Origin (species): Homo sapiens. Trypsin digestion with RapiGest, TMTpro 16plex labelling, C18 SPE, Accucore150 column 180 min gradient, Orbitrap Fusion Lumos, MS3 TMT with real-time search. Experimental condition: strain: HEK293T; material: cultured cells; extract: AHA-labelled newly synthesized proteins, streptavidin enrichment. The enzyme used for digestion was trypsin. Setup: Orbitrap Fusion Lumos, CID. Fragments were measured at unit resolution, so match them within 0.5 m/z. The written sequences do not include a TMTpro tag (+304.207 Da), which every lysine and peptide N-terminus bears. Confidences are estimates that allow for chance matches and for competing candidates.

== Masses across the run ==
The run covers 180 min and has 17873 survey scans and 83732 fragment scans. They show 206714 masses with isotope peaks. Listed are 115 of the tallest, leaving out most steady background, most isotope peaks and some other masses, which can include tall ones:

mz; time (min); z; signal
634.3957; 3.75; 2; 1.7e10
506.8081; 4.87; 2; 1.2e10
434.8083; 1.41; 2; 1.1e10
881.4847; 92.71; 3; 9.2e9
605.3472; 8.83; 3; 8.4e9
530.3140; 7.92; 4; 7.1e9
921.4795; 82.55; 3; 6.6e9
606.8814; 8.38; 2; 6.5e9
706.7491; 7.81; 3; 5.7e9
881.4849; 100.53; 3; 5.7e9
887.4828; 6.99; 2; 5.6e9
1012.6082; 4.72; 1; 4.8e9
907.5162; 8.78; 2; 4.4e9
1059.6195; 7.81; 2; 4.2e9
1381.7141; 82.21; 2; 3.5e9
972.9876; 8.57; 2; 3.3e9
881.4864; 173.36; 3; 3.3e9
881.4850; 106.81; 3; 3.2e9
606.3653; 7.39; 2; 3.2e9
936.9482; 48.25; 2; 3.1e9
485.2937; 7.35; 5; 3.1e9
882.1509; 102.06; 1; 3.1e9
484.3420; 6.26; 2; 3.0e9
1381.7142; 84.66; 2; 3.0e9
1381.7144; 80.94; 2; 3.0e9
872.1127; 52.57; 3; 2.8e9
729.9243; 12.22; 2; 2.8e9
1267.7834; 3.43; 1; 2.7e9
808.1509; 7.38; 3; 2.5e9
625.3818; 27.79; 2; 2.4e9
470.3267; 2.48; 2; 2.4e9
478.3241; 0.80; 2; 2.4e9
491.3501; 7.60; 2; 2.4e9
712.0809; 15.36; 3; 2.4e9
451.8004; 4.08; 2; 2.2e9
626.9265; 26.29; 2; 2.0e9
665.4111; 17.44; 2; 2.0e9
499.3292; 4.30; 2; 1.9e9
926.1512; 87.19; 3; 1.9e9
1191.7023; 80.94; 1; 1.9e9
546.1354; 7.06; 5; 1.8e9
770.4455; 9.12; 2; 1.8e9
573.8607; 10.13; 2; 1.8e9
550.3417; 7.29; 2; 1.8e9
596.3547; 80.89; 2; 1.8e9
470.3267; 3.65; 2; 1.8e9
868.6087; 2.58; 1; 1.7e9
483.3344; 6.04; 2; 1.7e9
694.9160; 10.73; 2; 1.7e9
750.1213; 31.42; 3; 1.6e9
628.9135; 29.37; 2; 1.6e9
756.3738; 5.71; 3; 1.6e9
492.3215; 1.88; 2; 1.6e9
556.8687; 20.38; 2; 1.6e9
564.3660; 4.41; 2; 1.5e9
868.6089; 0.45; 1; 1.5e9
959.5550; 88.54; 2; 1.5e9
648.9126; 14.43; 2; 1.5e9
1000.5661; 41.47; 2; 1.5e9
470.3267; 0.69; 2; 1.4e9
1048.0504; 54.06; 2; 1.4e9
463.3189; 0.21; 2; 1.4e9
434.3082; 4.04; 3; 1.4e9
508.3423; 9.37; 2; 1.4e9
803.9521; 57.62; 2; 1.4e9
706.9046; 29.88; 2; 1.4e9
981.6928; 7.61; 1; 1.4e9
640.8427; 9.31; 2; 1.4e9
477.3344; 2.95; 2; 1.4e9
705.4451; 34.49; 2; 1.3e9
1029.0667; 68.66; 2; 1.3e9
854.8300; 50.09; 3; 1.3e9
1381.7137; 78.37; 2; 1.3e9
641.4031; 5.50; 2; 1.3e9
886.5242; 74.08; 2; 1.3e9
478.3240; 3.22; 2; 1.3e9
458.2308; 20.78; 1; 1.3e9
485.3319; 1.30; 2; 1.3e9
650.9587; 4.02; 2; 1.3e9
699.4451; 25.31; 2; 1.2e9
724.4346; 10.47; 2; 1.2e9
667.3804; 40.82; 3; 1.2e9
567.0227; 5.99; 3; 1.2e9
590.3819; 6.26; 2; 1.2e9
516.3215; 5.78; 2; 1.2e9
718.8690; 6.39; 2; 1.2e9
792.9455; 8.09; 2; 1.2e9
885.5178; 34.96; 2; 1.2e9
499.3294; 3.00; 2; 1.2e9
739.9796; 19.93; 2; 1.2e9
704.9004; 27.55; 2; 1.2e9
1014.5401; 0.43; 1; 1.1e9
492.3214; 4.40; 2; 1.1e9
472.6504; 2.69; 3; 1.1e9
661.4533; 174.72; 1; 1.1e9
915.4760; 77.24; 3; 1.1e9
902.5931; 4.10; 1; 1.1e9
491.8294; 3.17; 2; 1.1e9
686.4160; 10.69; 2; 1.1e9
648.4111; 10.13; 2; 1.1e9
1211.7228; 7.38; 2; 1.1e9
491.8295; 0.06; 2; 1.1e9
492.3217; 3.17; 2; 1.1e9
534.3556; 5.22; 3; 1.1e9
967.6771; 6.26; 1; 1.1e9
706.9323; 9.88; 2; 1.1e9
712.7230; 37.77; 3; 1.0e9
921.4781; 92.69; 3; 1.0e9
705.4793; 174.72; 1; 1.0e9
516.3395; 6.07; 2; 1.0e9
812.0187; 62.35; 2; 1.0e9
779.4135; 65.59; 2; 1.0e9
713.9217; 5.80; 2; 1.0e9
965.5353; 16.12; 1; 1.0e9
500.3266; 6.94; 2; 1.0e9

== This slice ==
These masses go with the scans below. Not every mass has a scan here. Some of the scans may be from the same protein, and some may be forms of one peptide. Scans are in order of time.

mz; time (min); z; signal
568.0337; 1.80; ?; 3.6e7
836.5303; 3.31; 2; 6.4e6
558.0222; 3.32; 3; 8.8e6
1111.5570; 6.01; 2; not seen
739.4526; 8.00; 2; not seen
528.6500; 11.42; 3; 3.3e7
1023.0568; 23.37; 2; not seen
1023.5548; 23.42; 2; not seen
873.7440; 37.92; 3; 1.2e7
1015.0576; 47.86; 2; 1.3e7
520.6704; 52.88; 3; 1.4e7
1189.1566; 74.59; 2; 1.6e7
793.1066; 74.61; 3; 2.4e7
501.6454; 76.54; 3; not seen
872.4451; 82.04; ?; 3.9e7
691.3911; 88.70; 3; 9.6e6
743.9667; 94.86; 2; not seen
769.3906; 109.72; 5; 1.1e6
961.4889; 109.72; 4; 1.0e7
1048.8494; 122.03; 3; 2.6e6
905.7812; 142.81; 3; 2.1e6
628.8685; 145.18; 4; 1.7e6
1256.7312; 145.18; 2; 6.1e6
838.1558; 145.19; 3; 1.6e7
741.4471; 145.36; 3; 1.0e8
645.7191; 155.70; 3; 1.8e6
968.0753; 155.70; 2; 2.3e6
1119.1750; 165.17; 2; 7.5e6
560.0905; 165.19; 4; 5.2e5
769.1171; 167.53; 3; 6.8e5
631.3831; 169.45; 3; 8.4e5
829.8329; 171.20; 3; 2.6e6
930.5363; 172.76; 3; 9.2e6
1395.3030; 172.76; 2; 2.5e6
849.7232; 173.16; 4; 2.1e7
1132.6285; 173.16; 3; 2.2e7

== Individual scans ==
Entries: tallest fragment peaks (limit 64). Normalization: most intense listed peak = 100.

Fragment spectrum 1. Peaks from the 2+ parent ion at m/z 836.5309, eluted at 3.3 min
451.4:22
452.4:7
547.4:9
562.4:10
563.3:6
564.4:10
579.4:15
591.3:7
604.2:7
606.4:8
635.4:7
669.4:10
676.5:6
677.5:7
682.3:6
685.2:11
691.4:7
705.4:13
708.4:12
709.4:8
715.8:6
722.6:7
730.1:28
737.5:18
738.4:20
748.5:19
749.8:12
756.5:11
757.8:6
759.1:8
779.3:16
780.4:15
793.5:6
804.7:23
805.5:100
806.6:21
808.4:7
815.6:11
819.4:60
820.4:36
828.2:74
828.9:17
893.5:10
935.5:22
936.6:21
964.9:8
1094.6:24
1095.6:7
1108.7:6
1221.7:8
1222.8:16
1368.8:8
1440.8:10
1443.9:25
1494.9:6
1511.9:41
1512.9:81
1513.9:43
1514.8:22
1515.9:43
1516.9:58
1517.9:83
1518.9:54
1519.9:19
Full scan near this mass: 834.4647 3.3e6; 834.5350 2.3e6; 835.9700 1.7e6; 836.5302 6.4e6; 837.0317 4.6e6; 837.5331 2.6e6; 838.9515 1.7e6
Explained peaks: 451.4 is y1; 579.4 is y2; 708.4 is y3; 779.3 is y4; 935.5 is y6; 737.5 is b1; 893.5 is b3; 964.9 is b4; 547.4 is b5(2+); 1221.7 is b6; 562.4 is y2-NH3; 691.4 is y3-NH3; 452.4 is y1 M+1
Sequence: KGVAEQK 90%
From: DNA-dependent protein kinase catalytic subunit (PRKDC, P78527)

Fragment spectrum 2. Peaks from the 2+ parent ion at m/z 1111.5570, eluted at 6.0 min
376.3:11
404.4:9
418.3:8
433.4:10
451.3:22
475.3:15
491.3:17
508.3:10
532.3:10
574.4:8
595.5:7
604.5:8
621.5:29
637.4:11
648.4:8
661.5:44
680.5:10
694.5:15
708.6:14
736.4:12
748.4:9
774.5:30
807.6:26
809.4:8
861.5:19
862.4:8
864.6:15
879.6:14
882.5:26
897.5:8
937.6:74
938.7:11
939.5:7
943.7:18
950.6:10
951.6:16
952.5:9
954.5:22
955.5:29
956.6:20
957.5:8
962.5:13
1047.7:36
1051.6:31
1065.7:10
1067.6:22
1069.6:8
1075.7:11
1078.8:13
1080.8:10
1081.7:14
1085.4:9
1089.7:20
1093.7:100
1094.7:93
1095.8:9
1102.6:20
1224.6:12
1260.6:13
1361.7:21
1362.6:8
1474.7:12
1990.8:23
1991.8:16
Explained peaks: 418.3 is y4; 748.4 is y7; 962.5 is y9; 1224.6 is y11; 809.4 is y14(2+); 376.3 is b1; 1260.6 is b8; 1474.7 is b10; 736.4 is y13-H2O(2+); 864.6 is y15-H2O(2+); 861.5 is b5 or y8; 1361.7 is y12 or b9; 1102.6 is parent-H2O(2+)
Sequence: ATQQQHDFTLTQTADGR 99%
From: DNA-dependent protein kinase catalytic subunit (PRKDC, P78527)

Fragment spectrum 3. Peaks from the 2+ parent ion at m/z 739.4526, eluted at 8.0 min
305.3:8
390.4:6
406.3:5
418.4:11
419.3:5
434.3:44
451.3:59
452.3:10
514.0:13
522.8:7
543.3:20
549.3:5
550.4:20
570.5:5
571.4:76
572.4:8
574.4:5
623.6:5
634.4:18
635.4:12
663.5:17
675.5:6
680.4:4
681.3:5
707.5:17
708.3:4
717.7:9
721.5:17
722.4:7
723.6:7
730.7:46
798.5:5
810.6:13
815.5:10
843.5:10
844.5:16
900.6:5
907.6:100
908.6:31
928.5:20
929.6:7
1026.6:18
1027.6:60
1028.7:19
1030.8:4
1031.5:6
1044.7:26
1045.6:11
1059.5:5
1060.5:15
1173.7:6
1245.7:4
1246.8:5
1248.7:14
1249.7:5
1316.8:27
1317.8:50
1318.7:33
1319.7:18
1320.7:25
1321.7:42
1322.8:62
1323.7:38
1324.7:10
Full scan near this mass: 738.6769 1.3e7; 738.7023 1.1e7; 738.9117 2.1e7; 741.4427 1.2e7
Explained peaks: 451.3 is y1; 550.4 is y2; 663.5 is y3; 810.6 is y4; 907.6 is y5; 1044.7 is y6; 522.8 is y6(2+); 434.3 is b1; 571.4 is b2; 815.5 is b4; 928.5 is b5; 1027.6 is b6; 1026.6 is y6-H2O; 798.5 is b4-NH3; 406.3 is a1; 543.3 is a2; 900.6 is a5; 730.7 is parent-H2O(2+); 452.3 is y1 M+1; 572.4 is b2 M+1; 908.6 is y5 M+1; 929.6 is b5 M+1; 1028.7 is b6 M+1; 1045.6 is y6 M+1
Sequence: EHPFLVK 99%
From: DNA-dependent protein kinase catalytic subunit (PRKDC, P78527)

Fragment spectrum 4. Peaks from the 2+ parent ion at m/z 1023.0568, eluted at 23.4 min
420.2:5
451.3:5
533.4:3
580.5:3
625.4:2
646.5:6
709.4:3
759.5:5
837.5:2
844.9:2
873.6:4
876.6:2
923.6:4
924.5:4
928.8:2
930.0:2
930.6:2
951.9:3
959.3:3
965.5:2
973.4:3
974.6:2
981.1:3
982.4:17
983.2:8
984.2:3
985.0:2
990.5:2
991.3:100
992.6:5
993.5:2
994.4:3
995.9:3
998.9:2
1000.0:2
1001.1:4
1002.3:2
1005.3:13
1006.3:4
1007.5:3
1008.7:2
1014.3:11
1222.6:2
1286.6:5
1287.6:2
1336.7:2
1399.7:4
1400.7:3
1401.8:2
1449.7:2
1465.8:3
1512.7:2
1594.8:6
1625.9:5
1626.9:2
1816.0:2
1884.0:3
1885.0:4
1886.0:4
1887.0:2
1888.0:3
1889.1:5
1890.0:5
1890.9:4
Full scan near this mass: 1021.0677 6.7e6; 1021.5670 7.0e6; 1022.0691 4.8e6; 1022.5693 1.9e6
Explained peaks: 451.3 is y1; 580.5 is y2; 709.4 is y3; 837.5 is y4; 924.5 is y5; 1286.6 is y8; 1399.7 is y9; 1625.9 is y11; 420.2 is b1; 533.4 is b2; 646.5 is b3; 759.5 is b4; 873.6 is b5; 974.6 is b6; 1336.7 is b9; 1465.8 is b10; 1594.8 is b11; 1014.3 is parent-H2O(2+); 1287.6 is y8 M+1; 1400.7 is y9 M+1; 1626.9 is y11 M+1
Sequence: DLLLNTM[Oxidation]SQEEK 99%
From: DNA-dependent protein kinase catalytic subunit (PRKDC, P78527)

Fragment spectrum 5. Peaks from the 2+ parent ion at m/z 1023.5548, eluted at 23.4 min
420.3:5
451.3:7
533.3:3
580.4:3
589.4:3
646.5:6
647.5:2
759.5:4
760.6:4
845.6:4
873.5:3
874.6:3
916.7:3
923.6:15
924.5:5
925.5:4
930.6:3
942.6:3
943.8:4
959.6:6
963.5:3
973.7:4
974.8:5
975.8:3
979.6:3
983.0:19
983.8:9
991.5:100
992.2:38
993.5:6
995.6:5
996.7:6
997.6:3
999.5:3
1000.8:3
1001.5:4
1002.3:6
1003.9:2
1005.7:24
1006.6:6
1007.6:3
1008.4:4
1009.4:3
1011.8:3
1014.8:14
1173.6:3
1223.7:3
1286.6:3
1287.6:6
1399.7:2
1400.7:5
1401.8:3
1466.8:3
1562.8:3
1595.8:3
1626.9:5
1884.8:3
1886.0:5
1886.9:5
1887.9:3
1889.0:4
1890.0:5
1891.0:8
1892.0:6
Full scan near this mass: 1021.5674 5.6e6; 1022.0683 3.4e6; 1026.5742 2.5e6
Against scan 4, this peptide measures about 1.00 Da heavier. Recurring here: scan 4's b1, b2, b3, b4, b5, y1 and y2.
Explained peaks: 451.3 is y1; 580.4 is y2; 925.5 is y5; 1173.6 is y7; 1287.6 is y8; 1400.7 is y9; 1626.9 is y11; 420.3 is b1; 533.3 is b2; 646.5 is b3; 759.5 is b4; 873.5 is b5; 1466.8 is b10; 1595.8 is b11; 845.6 is a5; 1014.8 is parent-H2O(2+); 647.5 is b3 M+1; 1401.8 is y9 M+1
Sequence: DLLLNTM[Oxidation]SQ[Deamidated]EEK 75%; or DLLLN[Deamidated]TM[Oxidation]SQEEK 5%
Same sequence; the site is what is uncertain.
From: DNA-dependent protein kinase catalytic subunit (PRKDC, P78527), if the peptide is right

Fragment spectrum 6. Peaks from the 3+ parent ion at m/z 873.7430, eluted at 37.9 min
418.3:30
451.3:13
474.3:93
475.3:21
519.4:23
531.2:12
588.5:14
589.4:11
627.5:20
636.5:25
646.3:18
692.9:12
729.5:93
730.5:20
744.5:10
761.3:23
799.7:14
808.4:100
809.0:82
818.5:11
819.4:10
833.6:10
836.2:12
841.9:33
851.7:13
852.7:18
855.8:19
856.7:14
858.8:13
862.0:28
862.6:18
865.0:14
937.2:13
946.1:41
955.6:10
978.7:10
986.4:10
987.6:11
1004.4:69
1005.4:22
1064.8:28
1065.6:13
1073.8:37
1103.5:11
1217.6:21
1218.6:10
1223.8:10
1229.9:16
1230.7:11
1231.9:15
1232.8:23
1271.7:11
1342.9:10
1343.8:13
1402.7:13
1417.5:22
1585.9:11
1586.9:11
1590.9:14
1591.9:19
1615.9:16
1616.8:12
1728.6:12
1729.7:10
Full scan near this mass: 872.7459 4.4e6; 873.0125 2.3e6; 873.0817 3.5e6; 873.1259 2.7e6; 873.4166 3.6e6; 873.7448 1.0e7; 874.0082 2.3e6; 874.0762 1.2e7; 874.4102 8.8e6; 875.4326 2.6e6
Explained peaks: 474.3 is y4; 646.3 is y6; 761.3 is y7; 1004.4 is y9; 1103.5 is y10; 1217.6 is y11; 946.1 is y17(2+); 418.3 is b1; 519.4 is b2; 729.5 is b4; 955.6 is b6; 1271.7 is b9; 1402.7 is b10; 1615.9 is b12; 808.4 is b12(2+); 987.6 is b15(2+); 1073.8 is b17(2+); 986.4 is y9-H2O; 692.9 is b10-H2O(2+); 978.7 is b15-H2O(2+); 1064.8 is b17-H2O(2+); 588.5 is a3; 475.3 is y4 M+1; 730.5 is b4 M+1; 1005.4 is y9 M+1; 1218.6 is y11 M+1; 1616.8 is b12 M+1
Sequence: LTPLPEDNSMNVDQDGDPSDR 99%
From: DNA-dependent protein kinase catalytic subunit (PRKDC, P78527)

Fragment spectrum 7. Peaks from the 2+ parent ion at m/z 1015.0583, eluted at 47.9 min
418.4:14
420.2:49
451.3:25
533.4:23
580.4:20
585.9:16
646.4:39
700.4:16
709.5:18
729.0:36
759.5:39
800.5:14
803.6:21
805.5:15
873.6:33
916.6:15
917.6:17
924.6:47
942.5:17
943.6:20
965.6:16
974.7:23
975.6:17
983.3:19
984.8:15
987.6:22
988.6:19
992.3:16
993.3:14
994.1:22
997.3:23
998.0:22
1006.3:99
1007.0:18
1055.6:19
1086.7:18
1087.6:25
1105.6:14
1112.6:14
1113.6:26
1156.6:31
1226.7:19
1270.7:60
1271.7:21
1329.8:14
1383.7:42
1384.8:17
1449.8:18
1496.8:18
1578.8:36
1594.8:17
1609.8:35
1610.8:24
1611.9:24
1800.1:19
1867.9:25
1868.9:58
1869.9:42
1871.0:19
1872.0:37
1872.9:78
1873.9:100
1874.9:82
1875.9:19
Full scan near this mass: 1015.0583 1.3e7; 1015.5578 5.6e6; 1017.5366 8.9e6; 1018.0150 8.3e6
Against scan 4, this peptide measures about 16.00 Da lighter. Shared peaks include that scan's b3, b4, b5, b6, y1, y2, y3 and y5. Moved by the same mass: that scan's b10 to 1449.8, b11 to 1578.8, y8 to 1270.7, y9 to 1383.7, y11 to 1609.8.
Explained peaks: 451.3 is y1; 580.4 is y2; 709.5 is y3; 924.6 is y5; 1055.6 is y6; 1156.6 is y7; 1270.7 is y8; 1383.7 is y9; 1496.8 is y10; 1609.8 is y11; 805.5 is y11(2+); 420.2 is b1; 533.4 is b2; 646.4 is b3; 759.5 is b4; 873.6 is b5; 974.7 is b6; 1105.6 is b7; 1449.8 is b10; 1578.8 is b11; 1087.6 is b7-H2O; 1006.3 is parent-H2O(2+); 975.6 is b6 M+1; 1271.7 is y8 M+1; 1384.8 is y9 M+1; 1610.8 is y11 M+1
Sequence: DLLLNTMSQEEK 99%
From: DNA-dependent protein kinase catalytic subunit (PRKDC, P78527)

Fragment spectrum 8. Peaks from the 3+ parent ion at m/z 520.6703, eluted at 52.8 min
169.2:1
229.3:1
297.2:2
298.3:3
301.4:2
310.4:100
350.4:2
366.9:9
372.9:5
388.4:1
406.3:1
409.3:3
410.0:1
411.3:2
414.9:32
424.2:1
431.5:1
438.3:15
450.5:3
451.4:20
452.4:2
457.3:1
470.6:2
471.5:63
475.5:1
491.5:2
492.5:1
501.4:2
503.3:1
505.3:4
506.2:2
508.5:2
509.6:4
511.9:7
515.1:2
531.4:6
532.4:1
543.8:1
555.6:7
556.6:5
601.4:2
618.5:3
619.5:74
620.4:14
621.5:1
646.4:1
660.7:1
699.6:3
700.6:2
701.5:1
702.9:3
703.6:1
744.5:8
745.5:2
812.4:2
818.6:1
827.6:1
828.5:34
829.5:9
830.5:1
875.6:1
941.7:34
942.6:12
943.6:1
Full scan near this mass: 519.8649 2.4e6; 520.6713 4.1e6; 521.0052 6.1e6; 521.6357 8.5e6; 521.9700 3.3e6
Explained peaks: 451.4 is y1; 619.5 is y3; 310.4 is y3(2+); 366.9 is y4(2+); 531.4 is b2; 699.6 is b4; 828.5 is b5; 414.9 is b5(2+); 941.7 is b6; 471.5 is b6(2+); 555.6 is b8(2+); 505.3 is y2-NH3; 452.4 is y1 M+1; 532.4 is b2 M+1; 620.4 is y3 M+1; 829.5 is b5 M+1; 942.6 is b6 M+1
Sequence: LLPAELPAK 99%
From: DNA-dependent protein kinase catalytic subunit (PRKDC, P78527)

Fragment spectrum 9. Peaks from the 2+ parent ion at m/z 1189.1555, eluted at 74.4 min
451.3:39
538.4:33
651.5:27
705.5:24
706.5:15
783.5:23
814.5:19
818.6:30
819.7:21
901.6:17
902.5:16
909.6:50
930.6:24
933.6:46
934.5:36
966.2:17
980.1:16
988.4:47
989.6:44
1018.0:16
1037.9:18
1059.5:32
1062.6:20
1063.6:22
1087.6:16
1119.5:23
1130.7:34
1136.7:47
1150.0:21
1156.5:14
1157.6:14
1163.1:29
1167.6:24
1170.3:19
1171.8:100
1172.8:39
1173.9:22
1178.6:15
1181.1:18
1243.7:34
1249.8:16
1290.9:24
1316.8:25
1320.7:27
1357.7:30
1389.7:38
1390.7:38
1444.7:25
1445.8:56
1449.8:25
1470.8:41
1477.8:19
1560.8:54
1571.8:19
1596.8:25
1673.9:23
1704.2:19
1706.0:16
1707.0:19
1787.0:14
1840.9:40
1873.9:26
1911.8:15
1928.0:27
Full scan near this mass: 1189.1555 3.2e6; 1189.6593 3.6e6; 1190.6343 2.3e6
Explained peaks: 451.3 is y1; 538.4 is y2; 651.5 is y3; 814.5 is y4; 901.6 is y5; 1087.6 is y7; 1444.7 is y10; 705.5 is b4; 818.6 is b5; 933.6 is b6; 1062.6 is b7; 1389.7 is b10; 819.7 is b5 M+1; 1390.7 is b10 M+1
Sequence: TVSLLDENNVSSYLSK 99%
From: DNA-dependent protein kinase catalytic subunit (PRKDC, P78527)

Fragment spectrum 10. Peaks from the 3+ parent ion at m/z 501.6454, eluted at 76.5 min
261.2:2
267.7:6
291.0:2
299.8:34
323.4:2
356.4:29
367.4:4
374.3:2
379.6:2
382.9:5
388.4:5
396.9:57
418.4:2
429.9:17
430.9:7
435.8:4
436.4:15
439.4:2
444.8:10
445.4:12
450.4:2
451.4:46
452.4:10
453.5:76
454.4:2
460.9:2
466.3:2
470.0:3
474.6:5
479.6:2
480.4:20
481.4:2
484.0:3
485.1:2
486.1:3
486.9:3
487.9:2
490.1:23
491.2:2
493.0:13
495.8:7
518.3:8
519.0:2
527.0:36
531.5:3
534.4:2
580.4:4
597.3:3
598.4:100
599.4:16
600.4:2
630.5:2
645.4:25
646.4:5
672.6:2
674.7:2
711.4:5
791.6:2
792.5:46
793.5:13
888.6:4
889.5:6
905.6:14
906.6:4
Explained peaks: 451.4 is y1; 598.4 is y2; 299.8 is y2(2+); 711.4 is y3; 356.4 is y3(2+); 429.9 is y4(2+); 486.9 is y5(2+); 531.5 is b2; 645.4 is b3; 792.5 is b4; 396.9 is b4(2+); 905.6 is b5; 453.5 is b5(2+); 527.0 is b6(2+); 580.4 is y2-H2O; 888.6 is b5-NH3; 452.4 is y1 M+1; 599.4 is y2 M+1; 646.4 is b3 M+1; 793.5 is b4 M+1; 906.6 is b5 M+1
Sequence: LLNFLM[Oxidation]K 99%
From: DNA-dependent protein kinase catalytic subunit (PRKDC, P78527)

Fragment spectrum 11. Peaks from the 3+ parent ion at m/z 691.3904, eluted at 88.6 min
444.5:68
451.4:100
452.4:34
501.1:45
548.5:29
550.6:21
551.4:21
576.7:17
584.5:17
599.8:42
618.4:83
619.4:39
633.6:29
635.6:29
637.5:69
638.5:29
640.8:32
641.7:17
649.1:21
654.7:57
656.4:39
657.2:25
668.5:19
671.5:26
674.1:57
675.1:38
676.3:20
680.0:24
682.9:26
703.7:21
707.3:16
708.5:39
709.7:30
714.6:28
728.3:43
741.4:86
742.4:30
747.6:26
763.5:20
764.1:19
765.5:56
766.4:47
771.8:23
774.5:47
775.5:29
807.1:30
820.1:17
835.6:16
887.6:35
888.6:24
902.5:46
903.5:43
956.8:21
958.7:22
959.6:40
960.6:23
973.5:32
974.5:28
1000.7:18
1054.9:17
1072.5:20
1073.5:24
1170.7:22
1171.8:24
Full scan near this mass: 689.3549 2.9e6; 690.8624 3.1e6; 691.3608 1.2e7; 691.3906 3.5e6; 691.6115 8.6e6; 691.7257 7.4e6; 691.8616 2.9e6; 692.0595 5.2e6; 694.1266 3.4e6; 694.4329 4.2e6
Explained peaks: 618.4 is y5; 765.5 is y6; 902.5 is y7; 973.5 is y8; 1072.5 is y9; 774.5 is b4; 887.6 is b5; 1000.7 is b6; 550.6 is b7(2+); 1170.7 is b8; 654.7 is b9(2+); 728.3 is b10(2+); 619.4 is y5 M+1; 775.5 is b4 M+1; 888.6 is b5 M+1
Sequence: VLEQLIVAHFPMQSR 99%
From: DNA-dependent protein kinase catalytic subunit (PRKDC, P78527)

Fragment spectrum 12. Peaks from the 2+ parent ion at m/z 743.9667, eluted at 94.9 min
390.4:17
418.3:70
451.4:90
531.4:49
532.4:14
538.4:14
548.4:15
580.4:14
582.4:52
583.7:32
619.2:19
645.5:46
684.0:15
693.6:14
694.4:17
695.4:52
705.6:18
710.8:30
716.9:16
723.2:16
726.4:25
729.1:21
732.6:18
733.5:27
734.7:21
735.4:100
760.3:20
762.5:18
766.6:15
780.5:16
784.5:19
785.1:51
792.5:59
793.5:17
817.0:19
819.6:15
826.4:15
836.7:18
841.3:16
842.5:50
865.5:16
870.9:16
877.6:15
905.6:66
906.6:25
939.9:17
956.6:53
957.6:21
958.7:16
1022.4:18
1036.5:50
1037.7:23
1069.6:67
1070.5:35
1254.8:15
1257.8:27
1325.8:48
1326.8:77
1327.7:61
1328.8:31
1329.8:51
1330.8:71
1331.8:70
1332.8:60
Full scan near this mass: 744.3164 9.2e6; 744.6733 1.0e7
Relative to scan 10, the neutral mass is about 16.00 Da lighter. Shared peaks include that scan's b2, b3, b4, b5 and y1. Shifted by that mass: that scan's y2 to 582.4, y3 to 695.4.
Explained peaks: 451.4 is y1; 582.4 is y2; 695.4 is y3; 842.5 is y4; 956.6 is y5; 1069.6 is y6; 418.3 is b1; 531.4 is b2; 645.5 is b3; 792.5 is b4; 905.6 is b5; 1036.5 is b6; 390.4 is a1; 532.4 is b2 M+1; 793.5 is b4 M+1; 906.6 is b5 M+1; 957.6 is y5 M+1; 1037.7 is b6 M+1; 1070.5 is y6 M+1
Sequence: LLNFLMK 99%
From: DNA-dependent protein kinase catalytic subunit (PRKDC, P78527)

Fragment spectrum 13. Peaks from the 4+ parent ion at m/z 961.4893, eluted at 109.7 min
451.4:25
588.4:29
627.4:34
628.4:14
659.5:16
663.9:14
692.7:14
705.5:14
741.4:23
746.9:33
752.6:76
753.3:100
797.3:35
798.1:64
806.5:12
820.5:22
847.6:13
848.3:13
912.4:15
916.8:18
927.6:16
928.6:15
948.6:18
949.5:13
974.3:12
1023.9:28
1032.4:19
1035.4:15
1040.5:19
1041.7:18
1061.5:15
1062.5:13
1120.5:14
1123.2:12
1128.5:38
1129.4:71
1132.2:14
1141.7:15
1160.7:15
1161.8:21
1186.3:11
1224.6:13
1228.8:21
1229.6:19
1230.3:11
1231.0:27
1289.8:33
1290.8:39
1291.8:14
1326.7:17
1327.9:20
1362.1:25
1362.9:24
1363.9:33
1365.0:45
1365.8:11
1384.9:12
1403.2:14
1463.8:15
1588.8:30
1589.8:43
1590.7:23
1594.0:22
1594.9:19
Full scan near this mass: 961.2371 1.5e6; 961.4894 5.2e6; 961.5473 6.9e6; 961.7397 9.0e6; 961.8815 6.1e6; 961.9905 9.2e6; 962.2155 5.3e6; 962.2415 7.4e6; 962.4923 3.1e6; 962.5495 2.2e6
Explained peaks: 451.4 is y1; 588.4 is y2; 659.5 is y3; 806.5 is y4; 797.3 is y12(2+); 1128.5 is y18(2+); 752.6 is y18(3+); 741.4 is b4; 927.6 is b5; 1040.5 is b6; 1141.7 is b7; 1588.8 is b12; 1160.7 is b19-H2O(2+); 847.6 is y13(2+) or y21-H2O(3+)
Sequence: SSFDWLTGSSTDPLVDHTSPSSDSLLFAHK 90%
From: DNA-dependent protein kinase catalytic subunit (PRKDC, P78527)

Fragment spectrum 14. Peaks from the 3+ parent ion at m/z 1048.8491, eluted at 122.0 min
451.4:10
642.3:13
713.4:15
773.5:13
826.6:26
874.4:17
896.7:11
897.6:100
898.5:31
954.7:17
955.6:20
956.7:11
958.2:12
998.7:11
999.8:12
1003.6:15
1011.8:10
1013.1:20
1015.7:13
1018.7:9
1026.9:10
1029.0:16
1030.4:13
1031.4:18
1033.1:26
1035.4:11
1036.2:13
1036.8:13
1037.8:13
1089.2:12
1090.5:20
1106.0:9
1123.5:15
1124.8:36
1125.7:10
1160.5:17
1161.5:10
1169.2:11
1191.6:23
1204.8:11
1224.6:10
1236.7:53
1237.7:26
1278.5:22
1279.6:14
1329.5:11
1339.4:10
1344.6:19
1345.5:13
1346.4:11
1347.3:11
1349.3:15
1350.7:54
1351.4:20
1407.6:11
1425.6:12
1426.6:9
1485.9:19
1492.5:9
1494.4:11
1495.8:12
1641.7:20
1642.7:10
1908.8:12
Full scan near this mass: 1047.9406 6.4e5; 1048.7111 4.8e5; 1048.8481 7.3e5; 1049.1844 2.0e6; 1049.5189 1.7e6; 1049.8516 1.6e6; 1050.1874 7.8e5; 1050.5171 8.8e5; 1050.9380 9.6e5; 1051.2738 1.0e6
Explained peaks: 642.3 is y6; 773.5 is y7; 874.4 is y8; 1003.6 is y9; 1090.5 is y10; 1191.6 is y11; 1278.5 is y12; 1425.6 is y13; 1641.7 is y15; 1908.8 is y18; 1011.8 is y19(2+); 1124.8 is y21(2+); 1160.5 is y22(2+); 826.6 is b4; 897.6 is b5; 1123.5 is b7; 1236.7 is b8; 1349.3 is b22(2+); 1407.6 is y13-H2O; 713.4 is b3 or y13(2+); 1485.9 is b25(2+) or b11-H2O; 898.5 is b5 M+1; 1237.7 is b8 M+1; 1279.6 is y12 M+1; 1426.6 is y13 M+1; 1642.7 is y15 M+1
Sequence: FNFLAPELPAVSEFSTSETMGHSADR 99%
From: Trifunctional enzyme subunit beta, mitochondrial (HADHB, P55084)

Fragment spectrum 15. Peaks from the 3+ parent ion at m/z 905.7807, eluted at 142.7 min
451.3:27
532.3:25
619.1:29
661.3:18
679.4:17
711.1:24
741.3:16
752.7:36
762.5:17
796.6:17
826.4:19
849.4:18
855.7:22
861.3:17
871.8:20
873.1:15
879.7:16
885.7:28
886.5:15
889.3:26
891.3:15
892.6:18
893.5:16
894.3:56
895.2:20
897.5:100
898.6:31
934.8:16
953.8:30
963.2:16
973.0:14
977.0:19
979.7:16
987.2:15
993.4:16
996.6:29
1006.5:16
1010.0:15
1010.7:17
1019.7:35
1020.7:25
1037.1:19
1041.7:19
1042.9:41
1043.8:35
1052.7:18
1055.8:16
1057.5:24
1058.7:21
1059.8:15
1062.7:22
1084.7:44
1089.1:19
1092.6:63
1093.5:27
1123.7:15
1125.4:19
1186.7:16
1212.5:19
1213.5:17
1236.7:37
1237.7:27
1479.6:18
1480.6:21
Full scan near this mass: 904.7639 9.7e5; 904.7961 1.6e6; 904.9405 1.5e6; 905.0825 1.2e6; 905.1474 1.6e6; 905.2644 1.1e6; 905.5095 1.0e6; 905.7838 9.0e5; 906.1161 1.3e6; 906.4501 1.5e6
Compared with scan 14, the neutral mass is about 429.21 Da lighter. The peaks in common include scan 14's b4, b5, b7 and b8. Moved by the same mass: that scan's y10 to 661.3 (y6 here), y11 to 762.5 (y7 here), y12 to 849.4 (y8 here), y13 to 996.6 (y9 here), y15 to 1212.5 (y11 here).
Explained peaks: 661.3 is y6; 762.5 is y7; 849.4 is y8; 996.6 is y9; 1125.4 is y10; 1212.5 is y11; 1479.6 is y14; 826.4 is b4; 897.5 is b5; 1123.7 is b7; 1236.7 is b8; 752.7 is b11(2+); 1186.7 is b19(2+); 1062.7 is b17-H2O(2+); 898.6 is b5 M+1; 1213.5 is y11 M+1; 1237.7 is b8 M+1
Sequence: FNFLAPELPAVSEFSTSETMGH 98%
From: Trifunctional enzyme subunit beta, mitochondrial (HADHB, P55084)

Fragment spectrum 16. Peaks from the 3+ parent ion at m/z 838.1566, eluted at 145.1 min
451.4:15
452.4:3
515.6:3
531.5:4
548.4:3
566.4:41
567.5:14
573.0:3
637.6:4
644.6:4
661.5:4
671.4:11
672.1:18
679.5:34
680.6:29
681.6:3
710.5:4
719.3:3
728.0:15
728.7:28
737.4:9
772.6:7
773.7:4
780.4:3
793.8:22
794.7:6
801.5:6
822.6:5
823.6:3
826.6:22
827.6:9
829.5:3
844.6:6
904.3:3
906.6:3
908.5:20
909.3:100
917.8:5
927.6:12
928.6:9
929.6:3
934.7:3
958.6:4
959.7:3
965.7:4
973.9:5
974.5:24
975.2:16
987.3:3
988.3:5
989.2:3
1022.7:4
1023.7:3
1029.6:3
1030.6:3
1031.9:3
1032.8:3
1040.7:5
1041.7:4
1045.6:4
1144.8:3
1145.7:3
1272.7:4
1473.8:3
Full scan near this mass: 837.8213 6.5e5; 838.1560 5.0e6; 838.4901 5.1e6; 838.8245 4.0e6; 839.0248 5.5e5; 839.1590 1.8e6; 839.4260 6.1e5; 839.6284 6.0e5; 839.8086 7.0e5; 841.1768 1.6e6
Explained peaks: 451.4 is y1; 566.4 is y2; 679.5 is y3; 826.6 is y4; 927.6 is y5; 1040.7 is y6; 531.5 is b2; 644.6 is b3; 772.6 is b4; 829.5 is b5; 958.6 is b6; 1144.8 is b8; 573.0 is b8(2+); 1272.7 is b9; 737.4 is b11(2+); 793.8 is b12(2+); 974.5 is b15(2+); 548.4 is y2-H2O; 661.5 is y3-H2O; 671.4 is b10-H2O(2+); 728.0 is b11-H2O(2+); 908.5 is b14-H2O(2+); 452.4 is y1 M+1; 567.5 is y2 M+1; 773.7 is b4 M+1; 827.6 is y4 M+1; 928.6 is y5 M+1; 959.7 is b6 M+1
Sequence: LLLQGEADQSLLTFIDK 99%
From: DNA-dependent protein kinase catalytic subunit (PRKDC, P78527)

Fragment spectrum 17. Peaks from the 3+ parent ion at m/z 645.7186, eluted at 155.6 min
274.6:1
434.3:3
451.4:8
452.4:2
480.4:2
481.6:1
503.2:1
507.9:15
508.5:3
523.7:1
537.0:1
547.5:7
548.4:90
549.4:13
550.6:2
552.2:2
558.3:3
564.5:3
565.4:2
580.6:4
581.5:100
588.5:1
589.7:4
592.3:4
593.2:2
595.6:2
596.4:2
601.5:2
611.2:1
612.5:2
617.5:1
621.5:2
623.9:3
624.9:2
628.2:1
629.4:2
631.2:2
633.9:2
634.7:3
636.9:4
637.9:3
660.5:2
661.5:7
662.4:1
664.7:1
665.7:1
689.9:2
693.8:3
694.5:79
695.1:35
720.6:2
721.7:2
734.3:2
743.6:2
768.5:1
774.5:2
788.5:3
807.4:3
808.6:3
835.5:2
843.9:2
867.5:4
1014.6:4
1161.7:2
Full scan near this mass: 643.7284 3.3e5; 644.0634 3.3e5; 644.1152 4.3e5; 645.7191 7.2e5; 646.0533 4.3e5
Explained peaks: 451.4 is y1; 548.4 is y2; 661.5 is y3; 867.5 is b5; 1014.6 is b6; 507.9 is b6(2+); 581.5 is b7(2+); 694.5 is b9(2+); 549.4 is y2 M+1; 662.4 is y3 M+1
Sequence: FMNAVFFLLPK 99%
From: DNA-dependent protein kinase catalytic subunit (PRKDC, P78527)

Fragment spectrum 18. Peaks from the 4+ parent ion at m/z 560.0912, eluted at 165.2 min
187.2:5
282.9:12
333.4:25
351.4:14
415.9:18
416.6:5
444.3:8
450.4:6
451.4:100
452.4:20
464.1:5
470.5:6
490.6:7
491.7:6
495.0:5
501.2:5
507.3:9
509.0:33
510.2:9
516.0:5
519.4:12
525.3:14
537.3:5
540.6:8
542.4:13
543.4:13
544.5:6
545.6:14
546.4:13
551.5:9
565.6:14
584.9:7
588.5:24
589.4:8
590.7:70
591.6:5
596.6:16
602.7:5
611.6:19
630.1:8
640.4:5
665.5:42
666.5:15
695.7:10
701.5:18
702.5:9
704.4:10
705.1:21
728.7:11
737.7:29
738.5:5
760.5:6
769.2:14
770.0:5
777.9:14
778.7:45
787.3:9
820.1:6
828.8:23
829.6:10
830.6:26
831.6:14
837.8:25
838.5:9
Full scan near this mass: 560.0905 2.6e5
Explained peaks: 451.4 is y1; 282.9 is y2(2+); 665.5 is y3; 333.4 is y3(2+); 611.6 is y8(2+); 704.4 is y9(2+); 769.2 is y10(2+); 588.5 is b3; 701.5 is b4; 830.6 is b5; 509.0 is b6(2+); 565.6 is b7(2+); 630.1 is b8(2+); 737.7 is b10(2+); 787.3 is b11(2+); 837.8 is b12(2+); 728.7 is b10-H2O(2+); 452.4 is y1 M+1; 589.4 is b3 M+1; 666.5 is y3 M+1; 702.5 is b4 M+1; 831.6 is b5 M+1
Sequence: LGLIEWLENTVTLK 99%
From: DNA-dependent protein kinase catalytic subunit (PRKDC, P78527)

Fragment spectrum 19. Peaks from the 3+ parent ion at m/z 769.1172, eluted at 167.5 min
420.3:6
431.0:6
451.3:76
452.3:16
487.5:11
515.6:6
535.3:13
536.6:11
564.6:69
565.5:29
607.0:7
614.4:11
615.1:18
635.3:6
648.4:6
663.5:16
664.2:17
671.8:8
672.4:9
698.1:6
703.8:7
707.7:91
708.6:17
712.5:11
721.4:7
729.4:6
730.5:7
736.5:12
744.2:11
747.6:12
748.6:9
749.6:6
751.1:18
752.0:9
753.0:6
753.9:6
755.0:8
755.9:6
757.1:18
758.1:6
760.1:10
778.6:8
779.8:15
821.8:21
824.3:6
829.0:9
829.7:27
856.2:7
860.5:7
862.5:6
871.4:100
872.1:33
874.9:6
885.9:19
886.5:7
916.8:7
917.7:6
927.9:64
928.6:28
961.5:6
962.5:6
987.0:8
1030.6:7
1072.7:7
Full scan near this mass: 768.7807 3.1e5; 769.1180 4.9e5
Explained peaks: 451.3 is y1; 564.6 is y2; 663.5 is y3; 778.6 is y4; 614.4 is b8(2+); 707.7 is b10(2+); 821.8 is b12(2+); 871.4 is b13(2+); 927.9 is b14(2+); 755.0 is b11-H2O(2+); 452.3 is y1 M+1; 565.5 is y2 M+1
Sequence: EFFSTIVVDAIDVLK selected as M+1 99%
From: DNA-dependent protein kinase catalytic subunit (PRKDC, P78527)

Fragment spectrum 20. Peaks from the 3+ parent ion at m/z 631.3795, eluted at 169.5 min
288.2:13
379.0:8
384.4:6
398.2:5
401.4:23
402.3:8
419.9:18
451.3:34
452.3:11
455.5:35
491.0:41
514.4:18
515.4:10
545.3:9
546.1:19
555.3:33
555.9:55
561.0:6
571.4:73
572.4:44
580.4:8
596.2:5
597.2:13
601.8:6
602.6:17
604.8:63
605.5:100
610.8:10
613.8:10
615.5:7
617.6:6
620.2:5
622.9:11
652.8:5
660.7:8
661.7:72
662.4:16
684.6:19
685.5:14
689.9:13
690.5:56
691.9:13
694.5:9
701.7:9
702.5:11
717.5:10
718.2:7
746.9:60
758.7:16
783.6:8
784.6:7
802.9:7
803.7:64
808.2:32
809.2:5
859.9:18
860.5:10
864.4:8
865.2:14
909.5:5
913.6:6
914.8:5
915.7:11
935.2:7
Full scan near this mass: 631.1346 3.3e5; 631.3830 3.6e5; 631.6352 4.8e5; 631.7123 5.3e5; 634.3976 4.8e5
Explained peaks: 288.2 is y2; 401.4 is y3; 514.4 is y4; 571.4 is y5; 684.6 is y6; 783.6 is y7; 909.5 is b6; 491.0 is b7(2+); 555.3 is b8(2+); 604.8 is b9(2+); 661.7 is b10(2+); 689.9 is b11(2+); 746.9 is b12(2+); 859.9 is b14(2+); 402.3 is y3 M+1
Sequence: EVYAAAAEVLGLILR 90%
From: DNA-dependent protein kinase catalytic subunit (PRKDC, P78527)

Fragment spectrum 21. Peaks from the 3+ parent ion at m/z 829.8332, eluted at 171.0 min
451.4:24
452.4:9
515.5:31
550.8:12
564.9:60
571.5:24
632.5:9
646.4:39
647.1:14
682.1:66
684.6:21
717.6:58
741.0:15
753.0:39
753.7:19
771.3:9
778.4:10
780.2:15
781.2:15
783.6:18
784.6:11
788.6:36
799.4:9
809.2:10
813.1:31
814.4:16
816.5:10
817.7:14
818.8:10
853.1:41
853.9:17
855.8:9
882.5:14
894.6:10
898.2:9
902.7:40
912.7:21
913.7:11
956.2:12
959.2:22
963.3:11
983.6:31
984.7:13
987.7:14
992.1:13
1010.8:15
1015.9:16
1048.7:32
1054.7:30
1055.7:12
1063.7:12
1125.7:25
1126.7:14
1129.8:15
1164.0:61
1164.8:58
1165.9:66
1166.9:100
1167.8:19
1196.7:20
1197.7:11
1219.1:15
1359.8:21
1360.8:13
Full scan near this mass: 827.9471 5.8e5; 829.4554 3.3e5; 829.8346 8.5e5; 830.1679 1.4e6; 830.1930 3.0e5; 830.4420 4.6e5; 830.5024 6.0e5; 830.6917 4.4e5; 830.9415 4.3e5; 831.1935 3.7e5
Compared with scan 20, the neutral mass is about 595.36 Da heavier. Recurring here: scan 20's y5, y6 and y7. Shifted by that mass, divided by the ion's charge: that scan's b7(2+) to 788.6 (b9(2+) here), b8(2+) to 853.1 (b10(2+) here), b9(2+) to 902.7 (b11(2+) here), b10(2+) to 959.2 (b12(2+) here), b11(2+) to 987.7 (b13(2+) here).
Explained peaks: 571.5 is y5; 684.6 is y6; 783.6 is y7; 912.7 is y8; 983.6 is y9; 1054.7 is y10; 1125.7 is y11; 1196.7 is y12; 1359.8 is y13; 1010.8 is y16(2+); 515.5 is b3(2+); 564.9 is b4(2+); 646.4 is b5(2+); 682.1 is b6(2+); 717.6 is b7(2+); 753.0 is b8(2+); 788.6 is b9(2+); 853.1 is b10(2+); 902.7 is b11(2+); 959.2 is b12(2+); 987.7 is b13(2+); 784.6 is y7 M+1; 913.7 is y8 M+1; 984.7 is y9 M+1; 1055.7 is y10 M+1; 1126.7 is y11 M+1; 1197.7 is y12 M+1; 1360.8 is y13 M+1
Sequence: YKEVYAAAAEVLGLILR 99%
From: DNA-dependent protein kinase catalytic subunit (PRKDC, P78527)

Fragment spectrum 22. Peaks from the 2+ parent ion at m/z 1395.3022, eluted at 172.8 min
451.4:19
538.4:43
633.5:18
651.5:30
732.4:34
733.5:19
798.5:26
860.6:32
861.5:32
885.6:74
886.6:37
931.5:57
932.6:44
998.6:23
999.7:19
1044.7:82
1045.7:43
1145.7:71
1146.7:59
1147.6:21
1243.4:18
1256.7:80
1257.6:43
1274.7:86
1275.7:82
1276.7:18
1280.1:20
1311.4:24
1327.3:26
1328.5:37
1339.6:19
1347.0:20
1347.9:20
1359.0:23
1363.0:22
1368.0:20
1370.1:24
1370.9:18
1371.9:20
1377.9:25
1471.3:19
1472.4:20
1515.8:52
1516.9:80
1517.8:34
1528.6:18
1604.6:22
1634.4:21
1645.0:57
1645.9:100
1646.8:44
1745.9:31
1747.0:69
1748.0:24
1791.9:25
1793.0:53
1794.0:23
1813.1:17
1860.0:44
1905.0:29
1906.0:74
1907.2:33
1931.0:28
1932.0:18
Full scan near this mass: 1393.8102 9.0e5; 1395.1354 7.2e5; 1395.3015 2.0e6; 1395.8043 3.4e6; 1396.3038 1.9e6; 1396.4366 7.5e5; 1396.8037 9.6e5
Explained peaks: 451.4 is y1; 538.4 is y2; 651.5 is y3; 798.5 is y4; 885.6 is y5; 998.6 is y6; 1515.8 is y10; 1645.0 is y11; 1745.9 is y12; 732.4 is b4; 860.6 is b5; 931.5 is b6; 1044.7 is b7; 1791.9 is b13; 1905.0 is b14; 633.5 is b3 or y3-H2O; 1145.7 is y7 or b8; 1256.7 is b9-H2O or y8-H2O; 1274.7 is y8 or b9; 733.5 is b4 M+1; 886.6 is y5 M+1; 1045.7 is b7 M+1
Sequence: LQSVQALTEIQEFISFISK 99%
From: DNA-dependent protein kinase catalytic subunit (PRKDC, P78527)

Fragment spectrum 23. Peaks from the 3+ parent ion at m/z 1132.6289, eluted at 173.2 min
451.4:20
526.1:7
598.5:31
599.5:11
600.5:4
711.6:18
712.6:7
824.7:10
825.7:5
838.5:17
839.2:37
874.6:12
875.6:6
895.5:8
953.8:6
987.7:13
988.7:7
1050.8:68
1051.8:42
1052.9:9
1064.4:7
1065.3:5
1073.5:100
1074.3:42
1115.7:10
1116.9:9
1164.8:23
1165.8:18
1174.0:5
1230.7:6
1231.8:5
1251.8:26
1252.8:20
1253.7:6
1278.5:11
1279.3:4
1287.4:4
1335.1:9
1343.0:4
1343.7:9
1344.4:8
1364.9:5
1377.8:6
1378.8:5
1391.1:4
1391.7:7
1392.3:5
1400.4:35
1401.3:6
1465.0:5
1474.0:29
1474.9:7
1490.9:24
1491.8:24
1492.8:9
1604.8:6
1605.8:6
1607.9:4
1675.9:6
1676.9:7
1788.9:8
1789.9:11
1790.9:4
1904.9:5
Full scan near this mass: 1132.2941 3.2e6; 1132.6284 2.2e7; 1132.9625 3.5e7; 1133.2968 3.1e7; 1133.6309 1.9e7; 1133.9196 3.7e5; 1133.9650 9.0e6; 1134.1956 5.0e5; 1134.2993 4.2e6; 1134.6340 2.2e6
Explained peaks: 451.4 is y1; 598.5 is y2; 711.6 is y3; 824.7 is y4; 1050.8 is y6; 526.1 is y6(2+); 1164.8 is y7; 1251.8 is y8; 1364.9 is y9; 1607.9 is y11; 874.6 is b6; 987.7 is b7; 1115.7 is b8; 1230.7 is b9; 1377.8 is b10; 1490.9 is b11; 1675.9 is b13; 838.5 is b13(2+); 1073.5 is b17(2+); 1174.0 is b19(2+); 599.5 is y2 M+1; 712.6 is y3 M+1; 825.7 is y4 M+1; 875.6 is b6 M+1; 988.7 is b7 M+1; 1051.8 is y6 M+1; 1165.8 is y7 M+1; 1231.8 is b9 M+1; 1252.8 is y8 M+1; 1378.8 is b10 M+1; 1491.8 is b11 M+1; 1676.9 is b13 M+1
Sequence: LDQGGVIQDFINALDQLSNPELLFK 99%
From: DNA-dependent protein kinase catalytic subunit (PRKDC, P78527)

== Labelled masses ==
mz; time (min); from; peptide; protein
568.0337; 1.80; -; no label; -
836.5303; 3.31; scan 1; KGVAEQK; PRKDC
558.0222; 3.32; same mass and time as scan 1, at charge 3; KGVAEQK; PRKDC
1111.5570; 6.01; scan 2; ATQQQHDFTLTQTADGR; PRKDC
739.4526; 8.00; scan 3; EHPFLVK; PRKDC
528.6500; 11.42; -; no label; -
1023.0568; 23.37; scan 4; DLLLNTM[Oxidation]SQEEK; PRKDC
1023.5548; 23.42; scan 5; DLLLNTM[Oxidation]SQ[Deamidated]EEK (uncertain); PRKDC, if the peptide is right
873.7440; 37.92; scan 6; LTPLPEDNSMNVDQDGDPSDR; PRKDC
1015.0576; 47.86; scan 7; DLLLNTMSQEEK; PRKDC
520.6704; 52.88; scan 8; LLPAELPAK; PRKDC
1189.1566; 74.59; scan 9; TVSLLDENNVSSYLSK; PRKDC
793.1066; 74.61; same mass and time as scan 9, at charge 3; TVSLLDENNVSSYLSK; PRKDC
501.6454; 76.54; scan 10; LLNFLM[Oxidation]K; PRKDC
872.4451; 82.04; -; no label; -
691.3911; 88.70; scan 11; VLEQLIVAHFPMQSR; PRKDC
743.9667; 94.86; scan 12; LLNFLMK; PRKDC
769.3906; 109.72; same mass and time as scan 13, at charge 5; SSFDWLTGSSTDPLVDHTSPSSDSLLFAHK; PRKDC
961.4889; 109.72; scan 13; SSFDWLTGSSTDPLVDHTSPSSDSLLFAHK; PRKDC
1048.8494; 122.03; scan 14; FNFLAPELPAVSEFSTSETMGHSADR; HADHB
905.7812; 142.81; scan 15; FNFLAPELPAVSEFSTSETMGH; HADHB
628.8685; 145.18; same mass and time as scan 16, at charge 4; LLLQGEADQSLLTFIDK; PRKDC
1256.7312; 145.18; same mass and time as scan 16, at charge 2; LLLQGEADQSLLTFIDK; PRKDC
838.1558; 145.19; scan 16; LLLQGEADQSLLTFIDK; PRKDC
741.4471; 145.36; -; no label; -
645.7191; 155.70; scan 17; FMNAVFFLLPK; PRKDC
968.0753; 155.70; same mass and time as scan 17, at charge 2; FMNAVFFLLPK; PRKDC
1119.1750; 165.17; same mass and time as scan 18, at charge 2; LGLIEWLENTVTLK; PRKDC
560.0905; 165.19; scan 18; LGLIEWLENTVTLK; PRKDC
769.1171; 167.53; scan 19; EFFSTIVVDAIDVLK selected as M+1; PRKDC
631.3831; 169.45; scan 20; EVYAAAAEVLGLILR; PRKDC
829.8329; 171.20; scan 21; YKEVYAAAAEVLGLILR; PRKDC
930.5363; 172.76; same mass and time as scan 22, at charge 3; LQSVQALTEIQEFISFISK; PRKDC
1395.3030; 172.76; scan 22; LQSVQALTEIQEFISFISK; PRKDC
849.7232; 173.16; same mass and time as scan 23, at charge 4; LDQGGVIQDFINALDQLSNPELLFK; PRKDC
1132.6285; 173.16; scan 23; LDQGGVIQDFINALDQLSNPELLFK; PRKDC

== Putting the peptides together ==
- Scans 1, 2, 3, 4, 6, 7, 8, 9, 10, 11, 12, 13, 16, 17, 18, 19, 20, 21, 22 and 23: 18 peptides of DNA-dependent protein kinase catalytic subunit (PRKDC, P78527). These scans cover residues 1713-1727, 1838-1852, 2215-2221, 2312-2328, 2378-2388, 2637-2683, 2746-2752, 2900-2908, 3051-3067, 3129-3147, 3197-3217, 3303-3318, 3562-3586, 3747-3753 and 3800-3825 of its 4128 residues. Scan 5 may belong here too.
- Scans 14 and 15: 2 peptides of Trifunctional enzyme subunit beta, mitochondrial (HADHB, P55084). These scans cover residues 204-229 of its 474 residues.